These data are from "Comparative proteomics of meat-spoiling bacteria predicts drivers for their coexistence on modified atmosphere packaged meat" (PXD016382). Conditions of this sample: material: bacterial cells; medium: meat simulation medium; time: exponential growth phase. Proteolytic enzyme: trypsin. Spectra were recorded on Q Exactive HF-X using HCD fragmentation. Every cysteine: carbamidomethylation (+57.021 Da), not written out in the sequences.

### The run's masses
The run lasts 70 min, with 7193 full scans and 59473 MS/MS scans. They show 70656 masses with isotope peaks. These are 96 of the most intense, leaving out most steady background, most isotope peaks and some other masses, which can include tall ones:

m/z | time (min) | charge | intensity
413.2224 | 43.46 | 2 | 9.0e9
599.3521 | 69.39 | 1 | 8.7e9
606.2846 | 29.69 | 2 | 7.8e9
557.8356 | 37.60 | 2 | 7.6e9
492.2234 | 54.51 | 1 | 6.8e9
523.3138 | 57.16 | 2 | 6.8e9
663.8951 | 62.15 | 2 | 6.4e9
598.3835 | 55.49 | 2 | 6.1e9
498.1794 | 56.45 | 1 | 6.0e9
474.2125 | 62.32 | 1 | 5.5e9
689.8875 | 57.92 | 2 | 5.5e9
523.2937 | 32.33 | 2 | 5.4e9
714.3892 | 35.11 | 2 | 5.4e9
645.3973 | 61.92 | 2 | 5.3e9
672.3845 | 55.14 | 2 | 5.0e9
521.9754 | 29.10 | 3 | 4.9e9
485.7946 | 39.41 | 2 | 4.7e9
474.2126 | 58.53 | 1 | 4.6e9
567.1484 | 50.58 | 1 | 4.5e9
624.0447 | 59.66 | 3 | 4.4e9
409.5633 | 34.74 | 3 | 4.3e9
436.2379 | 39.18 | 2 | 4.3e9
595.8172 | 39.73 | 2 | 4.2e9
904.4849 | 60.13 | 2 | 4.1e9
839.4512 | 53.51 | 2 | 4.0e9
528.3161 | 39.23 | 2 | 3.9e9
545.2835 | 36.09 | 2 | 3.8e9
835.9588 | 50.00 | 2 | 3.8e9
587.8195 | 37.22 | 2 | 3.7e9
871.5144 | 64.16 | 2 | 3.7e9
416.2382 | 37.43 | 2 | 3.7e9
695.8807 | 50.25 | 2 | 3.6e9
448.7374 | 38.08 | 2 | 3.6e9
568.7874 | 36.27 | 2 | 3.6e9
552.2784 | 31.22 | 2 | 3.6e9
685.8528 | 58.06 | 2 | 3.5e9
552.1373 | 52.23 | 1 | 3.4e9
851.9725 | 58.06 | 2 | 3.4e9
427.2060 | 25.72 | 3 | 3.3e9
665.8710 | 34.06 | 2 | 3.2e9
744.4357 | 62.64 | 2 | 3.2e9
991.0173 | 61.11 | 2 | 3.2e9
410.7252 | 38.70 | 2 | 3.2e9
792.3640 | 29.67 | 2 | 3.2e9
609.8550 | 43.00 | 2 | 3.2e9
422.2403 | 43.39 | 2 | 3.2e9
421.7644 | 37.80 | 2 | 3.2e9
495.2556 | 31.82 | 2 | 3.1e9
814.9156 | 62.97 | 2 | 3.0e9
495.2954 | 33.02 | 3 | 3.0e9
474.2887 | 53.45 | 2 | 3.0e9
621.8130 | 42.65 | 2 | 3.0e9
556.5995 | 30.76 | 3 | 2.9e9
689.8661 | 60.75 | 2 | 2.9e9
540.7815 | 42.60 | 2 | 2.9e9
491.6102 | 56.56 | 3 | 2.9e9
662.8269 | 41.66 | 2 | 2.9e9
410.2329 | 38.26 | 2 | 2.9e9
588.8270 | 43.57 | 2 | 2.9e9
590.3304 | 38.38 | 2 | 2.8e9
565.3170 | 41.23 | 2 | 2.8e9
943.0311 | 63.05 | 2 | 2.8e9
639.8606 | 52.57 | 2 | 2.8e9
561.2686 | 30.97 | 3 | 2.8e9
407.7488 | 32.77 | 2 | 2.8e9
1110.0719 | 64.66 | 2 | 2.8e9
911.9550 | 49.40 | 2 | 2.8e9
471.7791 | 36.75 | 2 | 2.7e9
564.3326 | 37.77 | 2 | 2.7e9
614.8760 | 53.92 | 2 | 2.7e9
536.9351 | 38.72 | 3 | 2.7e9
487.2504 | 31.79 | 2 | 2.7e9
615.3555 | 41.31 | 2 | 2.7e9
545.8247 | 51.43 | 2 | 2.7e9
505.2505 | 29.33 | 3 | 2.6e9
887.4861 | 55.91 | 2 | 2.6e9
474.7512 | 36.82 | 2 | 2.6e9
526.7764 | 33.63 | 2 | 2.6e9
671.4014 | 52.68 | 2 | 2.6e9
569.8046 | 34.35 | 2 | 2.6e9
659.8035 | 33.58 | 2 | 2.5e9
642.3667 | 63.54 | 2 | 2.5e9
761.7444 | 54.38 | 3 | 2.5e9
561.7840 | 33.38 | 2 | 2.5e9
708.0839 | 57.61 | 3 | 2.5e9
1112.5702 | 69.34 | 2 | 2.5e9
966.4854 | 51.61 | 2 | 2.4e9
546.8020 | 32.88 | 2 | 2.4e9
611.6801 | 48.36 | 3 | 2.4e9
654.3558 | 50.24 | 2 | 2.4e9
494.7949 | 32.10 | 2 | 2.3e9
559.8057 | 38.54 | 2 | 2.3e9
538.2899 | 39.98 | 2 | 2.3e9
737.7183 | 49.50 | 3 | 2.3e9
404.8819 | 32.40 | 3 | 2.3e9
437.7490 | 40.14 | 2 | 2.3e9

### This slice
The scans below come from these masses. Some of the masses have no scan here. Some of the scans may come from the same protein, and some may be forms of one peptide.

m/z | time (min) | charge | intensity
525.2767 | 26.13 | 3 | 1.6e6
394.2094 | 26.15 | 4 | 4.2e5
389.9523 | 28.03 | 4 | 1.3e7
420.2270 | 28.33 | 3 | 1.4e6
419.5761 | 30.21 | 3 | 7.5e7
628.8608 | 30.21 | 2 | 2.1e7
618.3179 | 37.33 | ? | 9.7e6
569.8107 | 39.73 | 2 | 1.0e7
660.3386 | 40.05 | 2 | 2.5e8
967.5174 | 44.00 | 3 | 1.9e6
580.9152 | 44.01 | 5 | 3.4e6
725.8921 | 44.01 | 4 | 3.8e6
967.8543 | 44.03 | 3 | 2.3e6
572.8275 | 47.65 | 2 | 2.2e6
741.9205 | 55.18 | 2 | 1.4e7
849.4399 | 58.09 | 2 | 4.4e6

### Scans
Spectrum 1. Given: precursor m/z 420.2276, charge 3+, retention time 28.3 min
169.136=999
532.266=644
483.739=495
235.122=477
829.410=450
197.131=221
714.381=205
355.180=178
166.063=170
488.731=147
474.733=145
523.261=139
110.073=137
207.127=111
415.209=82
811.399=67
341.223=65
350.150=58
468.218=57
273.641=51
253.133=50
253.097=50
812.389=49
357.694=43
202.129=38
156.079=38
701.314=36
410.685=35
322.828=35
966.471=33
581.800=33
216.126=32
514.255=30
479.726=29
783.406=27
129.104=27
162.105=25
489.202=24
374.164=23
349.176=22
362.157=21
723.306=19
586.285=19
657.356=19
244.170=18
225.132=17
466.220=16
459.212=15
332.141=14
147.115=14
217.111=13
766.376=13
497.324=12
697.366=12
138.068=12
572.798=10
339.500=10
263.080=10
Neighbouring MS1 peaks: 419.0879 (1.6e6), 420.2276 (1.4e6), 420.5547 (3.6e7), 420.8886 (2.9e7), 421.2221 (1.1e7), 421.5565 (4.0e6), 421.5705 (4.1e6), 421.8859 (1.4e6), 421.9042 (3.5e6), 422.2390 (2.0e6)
Identified fragments:
y1 +K	147.115
y2 +P	244.170
y3 +P	341.223
y4 +R	497.324
y5 +C	657.356
y6 +G	714.381
y6++	357.694
b2 +PV	197.131
b4++ +PH	216.126
y1-H2O	129.104
y6-NH3++	349.176
y7-NH3	811.399
y8-NH3++	474.733
y9-NH3++	523.261
y10-NH3++	572.798
a2	169.136
int. GCR	374.164
immonium H	110.073
Ranked matches: {"PVPHNGCRPPK": "very high"}
Protein: Small ribosomal subunit protein uS11 (rpsK, A0A2R7ZU41)

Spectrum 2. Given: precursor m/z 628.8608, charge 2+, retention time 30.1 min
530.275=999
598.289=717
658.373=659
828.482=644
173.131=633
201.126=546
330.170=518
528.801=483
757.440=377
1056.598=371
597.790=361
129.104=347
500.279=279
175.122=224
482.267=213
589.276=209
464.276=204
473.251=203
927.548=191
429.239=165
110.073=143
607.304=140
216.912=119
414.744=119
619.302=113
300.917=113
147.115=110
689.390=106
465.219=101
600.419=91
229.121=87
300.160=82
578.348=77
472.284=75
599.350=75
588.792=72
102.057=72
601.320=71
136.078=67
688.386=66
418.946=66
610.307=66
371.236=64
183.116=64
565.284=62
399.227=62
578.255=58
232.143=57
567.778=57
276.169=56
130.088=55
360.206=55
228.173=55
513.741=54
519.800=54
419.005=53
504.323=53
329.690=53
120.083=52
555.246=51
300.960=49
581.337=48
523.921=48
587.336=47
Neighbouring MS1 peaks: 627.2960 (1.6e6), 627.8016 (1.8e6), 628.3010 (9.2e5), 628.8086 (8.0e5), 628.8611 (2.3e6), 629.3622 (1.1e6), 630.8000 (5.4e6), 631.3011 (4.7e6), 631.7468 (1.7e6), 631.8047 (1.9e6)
Identified fragments:
y1 +R	175.122
y2 +G	232.143
y5 +PGS	473.251
y6 +G	530.275
y7 +K	658.373
y7++	329.690
y8 +V	757.440
y9 +A	828.482
y9++	414.744
y10 +V	927.548
y10++	464.276
y11 +E	1056.598
y11++	528.801
b2 +TV	201.126
b3 +E	330.170
b4 +V	429.239
b5 +A	500.279
b6 +V	599.350
y11-H2O++	519.800
b2-H2O	183.116
b5-H2O	482.267
b6-H2O	581.337
a2	173.131
a5	472.284
int. VK	228.173
int. VE	229.121
int. EVA	300.160
int. VEVA	399.227
immonium E	102.057
Ranked matches: {"TVEVAVKGPGSGR": "very high"}
Protein: Small ribosomal subunit protein uS11 (rpsK, A0A2R7ZU41)

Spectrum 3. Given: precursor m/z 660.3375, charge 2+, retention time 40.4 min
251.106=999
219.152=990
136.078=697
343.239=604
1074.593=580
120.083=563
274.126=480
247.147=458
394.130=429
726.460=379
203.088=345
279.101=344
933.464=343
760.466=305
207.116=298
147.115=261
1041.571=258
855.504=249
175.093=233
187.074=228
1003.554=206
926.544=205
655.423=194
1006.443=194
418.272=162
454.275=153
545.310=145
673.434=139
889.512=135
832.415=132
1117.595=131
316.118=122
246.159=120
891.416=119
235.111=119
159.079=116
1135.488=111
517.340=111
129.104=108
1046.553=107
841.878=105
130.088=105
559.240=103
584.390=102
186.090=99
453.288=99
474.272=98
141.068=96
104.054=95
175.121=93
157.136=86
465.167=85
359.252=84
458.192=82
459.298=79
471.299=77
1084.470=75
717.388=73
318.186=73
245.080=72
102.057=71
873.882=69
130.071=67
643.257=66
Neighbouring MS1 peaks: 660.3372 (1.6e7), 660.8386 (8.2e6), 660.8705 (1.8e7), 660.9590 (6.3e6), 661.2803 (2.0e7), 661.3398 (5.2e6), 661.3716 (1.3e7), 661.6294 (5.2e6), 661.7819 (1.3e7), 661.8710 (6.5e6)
Identified fragments:
y1 +K	147.115
y3 +PV	343.239
y4 +Q	471.299
y5 +I	584.390
y6 +A	655.423
y7 +A	726.460
y8 +E	855.504
y9 +A	926.544
y10 +D	1041.571
b2 +DY	279.101
b3 +D	394.130
b4 +A	465.167
y1-H2O	129.104
y1-NH3	130.088
y4-H2O	453.288
y4-NH3	454.275
a2	251.106
int. DAE	316.118
immonium E	102.057
immonium Y	136.078
Ranked matches: {"DYDAEAAIQPVK": "very high"}
Protein: RNA polymerase factor sigma-54 (CKN69_00535, A0A7Z8D0V0)
Likely co-fragmented peptide: FVANESGVVTAVK (2+), giving b2 247.147, b3 318.186, y4 418.272, y5 517.340, y7 673.434, y8 760.466, y9 889.512, y10 1003.554, y11 1074.593

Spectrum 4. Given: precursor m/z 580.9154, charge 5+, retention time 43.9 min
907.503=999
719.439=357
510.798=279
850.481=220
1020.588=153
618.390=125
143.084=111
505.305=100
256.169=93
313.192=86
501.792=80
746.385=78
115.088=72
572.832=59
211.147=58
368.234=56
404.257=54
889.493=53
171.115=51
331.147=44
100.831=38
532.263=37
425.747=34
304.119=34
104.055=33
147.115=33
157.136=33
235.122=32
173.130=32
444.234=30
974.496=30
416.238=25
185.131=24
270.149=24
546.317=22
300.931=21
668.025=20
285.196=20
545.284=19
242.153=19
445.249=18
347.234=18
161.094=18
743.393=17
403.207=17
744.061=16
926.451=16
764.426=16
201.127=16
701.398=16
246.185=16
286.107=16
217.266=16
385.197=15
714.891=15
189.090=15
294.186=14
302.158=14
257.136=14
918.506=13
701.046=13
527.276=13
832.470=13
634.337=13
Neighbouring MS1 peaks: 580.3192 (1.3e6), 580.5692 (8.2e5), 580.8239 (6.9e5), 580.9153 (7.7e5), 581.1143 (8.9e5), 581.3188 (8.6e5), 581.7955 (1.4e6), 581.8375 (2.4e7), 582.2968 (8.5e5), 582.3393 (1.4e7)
Identified fragments: none
Ranked matches: not identified

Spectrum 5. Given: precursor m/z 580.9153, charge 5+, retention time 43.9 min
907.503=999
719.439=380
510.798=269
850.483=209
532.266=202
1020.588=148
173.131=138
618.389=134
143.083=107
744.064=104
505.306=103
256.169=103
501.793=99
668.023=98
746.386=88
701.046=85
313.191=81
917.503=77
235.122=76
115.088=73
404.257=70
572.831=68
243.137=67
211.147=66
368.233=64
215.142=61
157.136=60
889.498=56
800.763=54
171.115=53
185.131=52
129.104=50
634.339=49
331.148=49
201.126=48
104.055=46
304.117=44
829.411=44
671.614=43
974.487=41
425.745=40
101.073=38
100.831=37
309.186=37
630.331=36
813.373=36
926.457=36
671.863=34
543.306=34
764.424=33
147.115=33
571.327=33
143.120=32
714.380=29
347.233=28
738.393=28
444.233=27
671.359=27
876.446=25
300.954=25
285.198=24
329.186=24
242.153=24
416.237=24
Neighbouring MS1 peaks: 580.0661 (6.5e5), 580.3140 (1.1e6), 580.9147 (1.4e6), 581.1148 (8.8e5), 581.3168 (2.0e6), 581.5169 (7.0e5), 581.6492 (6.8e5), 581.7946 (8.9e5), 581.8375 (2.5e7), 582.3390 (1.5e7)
Identified fragments:
y1 +K	147.115
y3++ +PP	171.115
y6 +GCR	714.380
y7 +N[Deamidated]	829.411
y9++ +PH	532.266
y11++ +PV	630.331
y17+++	634.339
y18+++ +T	668.023
y19+++ +V	701.046
y20+++ +E	744.064
y22+++ +GL	800.763
b2 +SL	201.126
b3 +Q	329.186
y1-H2O	129.104
a2	173.131
immonium Q	101.073
Ranked matches: {"SLQATGLEVTGIRDVTPVPHN[Deamidated]GCRPPK": "very high"}
Protein: Small ribosomal subunit protein uS11 (rpsK, A0A2R7ZU41)

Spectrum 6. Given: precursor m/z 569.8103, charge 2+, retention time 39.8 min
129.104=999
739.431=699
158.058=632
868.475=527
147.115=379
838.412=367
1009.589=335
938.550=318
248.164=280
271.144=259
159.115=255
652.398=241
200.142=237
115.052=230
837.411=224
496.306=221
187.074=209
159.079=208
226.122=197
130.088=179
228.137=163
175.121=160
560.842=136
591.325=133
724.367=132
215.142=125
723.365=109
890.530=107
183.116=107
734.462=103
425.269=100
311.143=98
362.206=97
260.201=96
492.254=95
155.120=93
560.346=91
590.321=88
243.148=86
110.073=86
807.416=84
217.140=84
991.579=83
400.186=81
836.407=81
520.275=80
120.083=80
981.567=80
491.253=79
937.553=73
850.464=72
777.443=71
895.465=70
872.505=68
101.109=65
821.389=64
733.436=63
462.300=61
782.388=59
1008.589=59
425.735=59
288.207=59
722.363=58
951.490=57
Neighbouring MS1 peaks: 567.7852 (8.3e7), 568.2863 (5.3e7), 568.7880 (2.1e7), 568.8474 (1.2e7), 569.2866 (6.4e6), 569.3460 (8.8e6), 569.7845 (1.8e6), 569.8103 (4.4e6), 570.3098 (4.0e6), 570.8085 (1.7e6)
Identified fragments:
y1 +R	175.121
y2 +I	288.207
y3 +H	425.269
y4 +A	496.306
y6 +GV	652.398
y7 +S	739.431
y8 +E	868.475
y9 +I	981.567
b1 +[Carbamyl]-N	158.058
b2 +I	271.144
b3 +E	400.186
y8-H2O	850.464
y8-H2O++	425.735
a2	243.148
int. GVA	228.137
immonium H	110.073
Ranked matches: {"[Carbamyl]-NIESGVAHIR": "high"}
Protein: Small ribosomal subunit protein uS11 (rpsK, A0A2R7ZU41)

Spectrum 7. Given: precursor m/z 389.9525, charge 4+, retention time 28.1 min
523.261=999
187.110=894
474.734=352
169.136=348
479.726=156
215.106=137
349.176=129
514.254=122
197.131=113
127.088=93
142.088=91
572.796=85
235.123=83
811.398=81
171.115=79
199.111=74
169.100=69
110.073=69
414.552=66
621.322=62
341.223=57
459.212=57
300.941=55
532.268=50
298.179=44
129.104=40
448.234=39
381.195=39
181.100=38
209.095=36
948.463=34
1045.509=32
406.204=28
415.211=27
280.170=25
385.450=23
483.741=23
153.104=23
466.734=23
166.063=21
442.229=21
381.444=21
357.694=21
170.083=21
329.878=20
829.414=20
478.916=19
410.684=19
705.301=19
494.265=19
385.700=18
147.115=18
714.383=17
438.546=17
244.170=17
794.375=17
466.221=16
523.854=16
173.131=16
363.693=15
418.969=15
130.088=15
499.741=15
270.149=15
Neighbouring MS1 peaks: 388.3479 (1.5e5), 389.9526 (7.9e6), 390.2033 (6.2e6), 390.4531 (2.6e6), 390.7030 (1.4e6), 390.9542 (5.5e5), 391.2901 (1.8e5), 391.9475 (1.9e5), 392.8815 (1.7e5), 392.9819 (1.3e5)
Against scan 1, this peptide measures about 298.12 Da heavier. The peaks in common include scan 1's y1, y2, y3, y6 and y6++.
Identified fragments:
y1 +K	147.115
y2 +P	244.170
y3 +P	341.223
y3++	171.115
y6 +GCR	714.383
y6++	357.694
y7 +N[Ammonia-loss]	811.398
y7++	406.204
y8 +H	948.463
y8++	474.734
y9 +P	1045.509
y9++	523.261
y9+++	349.176
y10++ +V	572.796
y11++ +P	621.322
y11+++	414.552
y12+++ +T	448.234
b2 +DV	215.106
b12+++	438.546
y1-H2O	129.104
y1-NH3	130.088
y7-NH3	794.375
y8-NH3++	466.221
b5-H2O	494.265
a2	187.110
precursor-H2O++++	385.450
int. PV-CO	169.136
int. TP-H2O	181.100
int. PV	197.131
int. TP	199.111
int. PH	235.123
int. VTP-H2O	280.170
int. VTP	298.179
int. PHN[Ammonia-loss]GCR	705.301
immonium H	110.073
precursor-H2O++++ isotope	385.700
Ranked matches: {"DVTPVPHN[Ammonia-loss]GCRPPK": "moderate"}
Protein: Small ribosomal subunit protein uS11 (rpsK, A0A2R7ZU41), if the peptide is right

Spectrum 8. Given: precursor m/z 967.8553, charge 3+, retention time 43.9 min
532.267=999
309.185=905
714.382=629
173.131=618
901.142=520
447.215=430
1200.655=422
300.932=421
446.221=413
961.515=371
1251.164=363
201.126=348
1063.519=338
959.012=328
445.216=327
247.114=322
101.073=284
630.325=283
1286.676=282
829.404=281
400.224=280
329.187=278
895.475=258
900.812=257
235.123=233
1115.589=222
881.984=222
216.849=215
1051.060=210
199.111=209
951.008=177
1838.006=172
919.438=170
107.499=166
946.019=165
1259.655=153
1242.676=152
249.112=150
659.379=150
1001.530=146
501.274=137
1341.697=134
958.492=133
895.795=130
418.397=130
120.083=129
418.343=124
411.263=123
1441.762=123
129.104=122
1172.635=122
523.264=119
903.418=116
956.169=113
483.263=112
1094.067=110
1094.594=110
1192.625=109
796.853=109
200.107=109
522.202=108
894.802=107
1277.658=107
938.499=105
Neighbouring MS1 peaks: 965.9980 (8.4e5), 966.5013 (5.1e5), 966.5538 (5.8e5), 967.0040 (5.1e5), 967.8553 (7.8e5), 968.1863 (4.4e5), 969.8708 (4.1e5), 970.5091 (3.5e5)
Identified fragments:
y6	714.382
y7 +N[Deamidated]	829.404
y9 +PH	1063.519
y9++	532.267
y11 +PV	1259.655
y11++	630.325
y17++	951.008
y18++ +T	1001.530
y19++ +V	1051.060
y20++ +E	1115.589
y22++ +GL	1200.655
y23++ +T	1251.164
y24++ +A	1286.676
y25+++ +Q	900.812
b2 +SL	201.126
b3 +Q	329.187
b4 +A	400.224
b5 +T	501.274
b14	1441.762
b18	1838.006
y1-H2O	129.104
y24-H2O++	1277.658
y25-H2O++	1341.697
b5-H2O	483.263
a2	173.131
precursor-H2O+++	961.515
int. TP	199.111
int. QA	200.107
int. PH	235.123
immonium Q	101.073
y25+++ isotope	901.142
Ranked matches: {"SLQATGLEVTGIRDVTPVPHN[Deamidated]GCRPPK as its M+1 isotope": "high"}
Protein: Small ribosomal subunit protein uS11 (rpsK, A0A2R7ZU41)

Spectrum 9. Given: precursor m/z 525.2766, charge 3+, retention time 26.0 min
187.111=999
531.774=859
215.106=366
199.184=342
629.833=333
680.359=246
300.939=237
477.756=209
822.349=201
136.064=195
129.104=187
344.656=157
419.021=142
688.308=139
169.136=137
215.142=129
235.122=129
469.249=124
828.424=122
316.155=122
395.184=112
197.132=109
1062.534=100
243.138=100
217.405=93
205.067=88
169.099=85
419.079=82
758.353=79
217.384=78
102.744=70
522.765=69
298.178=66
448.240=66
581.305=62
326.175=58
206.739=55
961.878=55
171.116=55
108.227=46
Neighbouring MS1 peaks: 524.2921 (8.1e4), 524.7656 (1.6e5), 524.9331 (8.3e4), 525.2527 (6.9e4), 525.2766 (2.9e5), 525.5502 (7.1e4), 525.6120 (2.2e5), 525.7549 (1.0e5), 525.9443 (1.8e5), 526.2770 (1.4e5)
Identified fragments:
y3++ +PPK	171.116
y7	828.424
y9 +PH	1062.534
y9++	531.774
y10++ +V	581.305
y11++ +P	629.833
y12++ +T	680.359
b2 +DV	215.106
b3 +T	316.155
y1-H2O	129.104
a2	187.111
int. PV-CO	169.136
int. PV	197.132
int. PH	235.122
int. VTP	298.178
Ranked matches: {"DVTPVPHNGCRPPK": "high"}
Protein: Small ribosomal subunit protein uS11 (rpsK, A0A2R7ZU41)

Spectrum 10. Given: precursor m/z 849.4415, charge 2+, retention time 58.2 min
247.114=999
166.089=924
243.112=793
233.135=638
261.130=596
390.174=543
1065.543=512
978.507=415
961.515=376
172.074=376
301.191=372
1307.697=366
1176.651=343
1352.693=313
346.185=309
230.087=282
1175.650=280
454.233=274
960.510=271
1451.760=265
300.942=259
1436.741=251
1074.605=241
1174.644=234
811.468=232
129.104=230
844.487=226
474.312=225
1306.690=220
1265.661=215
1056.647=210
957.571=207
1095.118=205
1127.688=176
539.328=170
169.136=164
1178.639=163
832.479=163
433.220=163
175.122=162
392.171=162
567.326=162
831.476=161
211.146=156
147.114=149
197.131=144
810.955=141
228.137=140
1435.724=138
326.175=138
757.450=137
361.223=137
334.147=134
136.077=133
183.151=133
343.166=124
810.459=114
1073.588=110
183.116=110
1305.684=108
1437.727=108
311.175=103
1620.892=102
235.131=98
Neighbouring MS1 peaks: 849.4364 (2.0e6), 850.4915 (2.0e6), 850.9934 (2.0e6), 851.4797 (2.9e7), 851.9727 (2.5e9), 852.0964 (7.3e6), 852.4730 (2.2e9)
Identified fragments:
y1 +K	147.114
y8	978.507
y9 +S	1065.543
y10 +I	1178.639
y11 +S	1265.661
y12 +S	1352.693
y13 +V	1451.760
b2 +VM[Oxidation]	247.114
b3 +V	346.185
b4 +S	433.220
y1-H2O	129.104
b2-CH4SO	183.116
int. M[Oxidation]VS	334.147
Ranked matches: {"VM[Oxidation]VSSISPDFDLMIK": "high"}
Protein: Cytochrome d ubiquinol oxidase subunit II (cydB, A0A2R7ZYD6)

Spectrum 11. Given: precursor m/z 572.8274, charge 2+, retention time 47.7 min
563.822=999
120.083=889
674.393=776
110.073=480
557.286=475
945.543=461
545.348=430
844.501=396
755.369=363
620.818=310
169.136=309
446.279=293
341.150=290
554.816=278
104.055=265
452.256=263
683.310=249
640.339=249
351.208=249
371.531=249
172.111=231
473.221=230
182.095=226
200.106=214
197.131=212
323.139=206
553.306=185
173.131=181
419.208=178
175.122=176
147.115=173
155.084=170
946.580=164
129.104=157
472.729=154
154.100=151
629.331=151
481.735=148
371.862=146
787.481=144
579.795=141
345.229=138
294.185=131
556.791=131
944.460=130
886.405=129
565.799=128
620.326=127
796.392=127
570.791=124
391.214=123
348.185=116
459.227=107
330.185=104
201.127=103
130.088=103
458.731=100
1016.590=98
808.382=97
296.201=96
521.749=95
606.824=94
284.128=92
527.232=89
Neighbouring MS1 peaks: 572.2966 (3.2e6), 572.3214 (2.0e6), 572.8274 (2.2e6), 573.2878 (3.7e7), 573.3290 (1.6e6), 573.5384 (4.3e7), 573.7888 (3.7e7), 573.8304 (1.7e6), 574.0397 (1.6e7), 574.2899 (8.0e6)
Identified fragments:
y1 +R	175.122
y3 +GI	345.229
y4 +T	446.279
y5 +V	545.348
y6 +E	674.393
y7 +L	787.481
y8 +G	844.501
y9 +T	945.543
y10 +A	1016.590
b2 +QA	200.106
b2-H2O	182.095
b3-NH3	284.128
b4-NH3	341.150
a2	172.111
precursor-H2O++	563.822
Ranked matches: {"QATGLEVTGIR": "very high"}
Protein: Small ribosomal subunit protein uS11 (rpsK, A0A2R7ZU41)

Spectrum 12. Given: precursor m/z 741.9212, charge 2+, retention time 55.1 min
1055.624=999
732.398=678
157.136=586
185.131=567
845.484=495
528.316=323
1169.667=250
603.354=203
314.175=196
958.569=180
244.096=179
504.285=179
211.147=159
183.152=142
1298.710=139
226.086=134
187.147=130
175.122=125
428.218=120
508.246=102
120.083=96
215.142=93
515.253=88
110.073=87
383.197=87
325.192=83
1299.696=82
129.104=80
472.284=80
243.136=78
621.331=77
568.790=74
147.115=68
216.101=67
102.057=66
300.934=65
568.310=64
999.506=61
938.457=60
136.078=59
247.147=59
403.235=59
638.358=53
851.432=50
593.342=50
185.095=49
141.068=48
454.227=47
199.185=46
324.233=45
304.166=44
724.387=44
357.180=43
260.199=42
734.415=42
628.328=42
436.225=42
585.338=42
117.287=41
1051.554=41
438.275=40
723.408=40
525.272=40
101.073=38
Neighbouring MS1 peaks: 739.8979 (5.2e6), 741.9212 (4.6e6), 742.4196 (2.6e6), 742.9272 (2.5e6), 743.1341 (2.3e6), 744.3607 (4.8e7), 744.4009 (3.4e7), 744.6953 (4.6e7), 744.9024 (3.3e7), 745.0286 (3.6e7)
Identified fragments:
y1 +R	175.122
y2 +E	304.166
y3 +V	403.235
y4 +T	504.285
y5 +V	603.354
y6 +E	732.398
y7 +I	845.484
y8 +L	958.569
y9 +P	1055.624
y9++	528.316
y10 +N	1169.667
y10++	585.338
y11 +E	1298.710
b2 +AL	185.131
b3 +E	314.175
b4 +N	428.218
b5 +P	525.272
b6 +L	638.358
b5-NH3	508.246
b6-NH3	621.331
b7-NH3	734.415
a2	157.136
int. PL-CO	183.152
int. PL	211.147
int. LE-CO	215.142
int. EN-CO	216.101
int. EN-H2O	226.086
int. LE	243.136
int. EN	244.096
int. PLI	324.233
int. NPL	325.192
int. LEN	357.180
int. NPLI	438.275
immonium E	102.057
Ranked matches: {"ALENPLIEVTVER": "very high"}
Protein: RNA polymerase factor sigma-54 (CKN69_00535, A0A7Z8D0V0)

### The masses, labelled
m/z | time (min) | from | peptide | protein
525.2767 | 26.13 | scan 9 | DVTPVPHNGCRPPK | rpsK
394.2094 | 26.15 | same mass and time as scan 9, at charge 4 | DVTPVPHNGCRPPK | rpsK
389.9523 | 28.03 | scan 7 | DVTPVPHN[Ammonia-loss]GCRPPK (uncertain) | rpsK, if the peptide is right
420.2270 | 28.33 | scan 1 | PVPHNGCRPPK | rpsK
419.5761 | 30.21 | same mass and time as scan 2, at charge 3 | TVEVAVKGPGSGR | rpsK
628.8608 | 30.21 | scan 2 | TVEVAVKGPGSGR | rpsK
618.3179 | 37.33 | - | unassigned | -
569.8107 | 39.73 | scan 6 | [Carbamyl]-NIESGVAHIR | rpsK
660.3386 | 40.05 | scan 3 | DYDAEAAIQPVK | RNA polymerase factor sigma-54 (A0A7Z8D0V0)
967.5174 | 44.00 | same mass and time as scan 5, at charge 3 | SLQATGLEVTGIRDVTPVPHN[Deamidated]GCRPPK | rpsK
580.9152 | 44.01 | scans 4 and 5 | SLQATGLEVTGIRDVTPVPHN[Deamidated]GCRPPK | rpsK
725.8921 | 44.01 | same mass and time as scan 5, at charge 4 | SLQATGLEVTGIRDVTPVPHN[Deamidated]GCRPPK | rpsK
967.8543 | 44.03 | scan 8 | SLQATGLEVTGIRDVTPVPHN[Deamidated]GCRPPK as its M+1 isotope | rpsK
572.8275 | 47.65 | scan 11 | QATGLEVTGIR | rpsK
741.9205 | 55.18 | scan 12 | ALENPLIEVTVER | RNA polymerase factor sigma-54 (A0A7Z8D0V0)
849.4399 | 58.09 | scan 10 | VM[Oxidation]VSSISPDFDLMIK | cydB

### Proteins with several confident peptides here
- Scans 1, 2, 5, 6, 8, 9 and 11: 6 peptides of Small ribosomal subunit protein uS11 (rpsK, A0A2R7ZU41). These scans cover residues 15-24, 81-93 and 99-125 of its 129 residues. Scan 7 may belong here too.
- Scans 3 and 12: 2 peptides of RNA polymerase factor sigma-54 (CKN69_00535, A0A7Z8D0V0). These scans cover residues 45-69 of its 453 residues.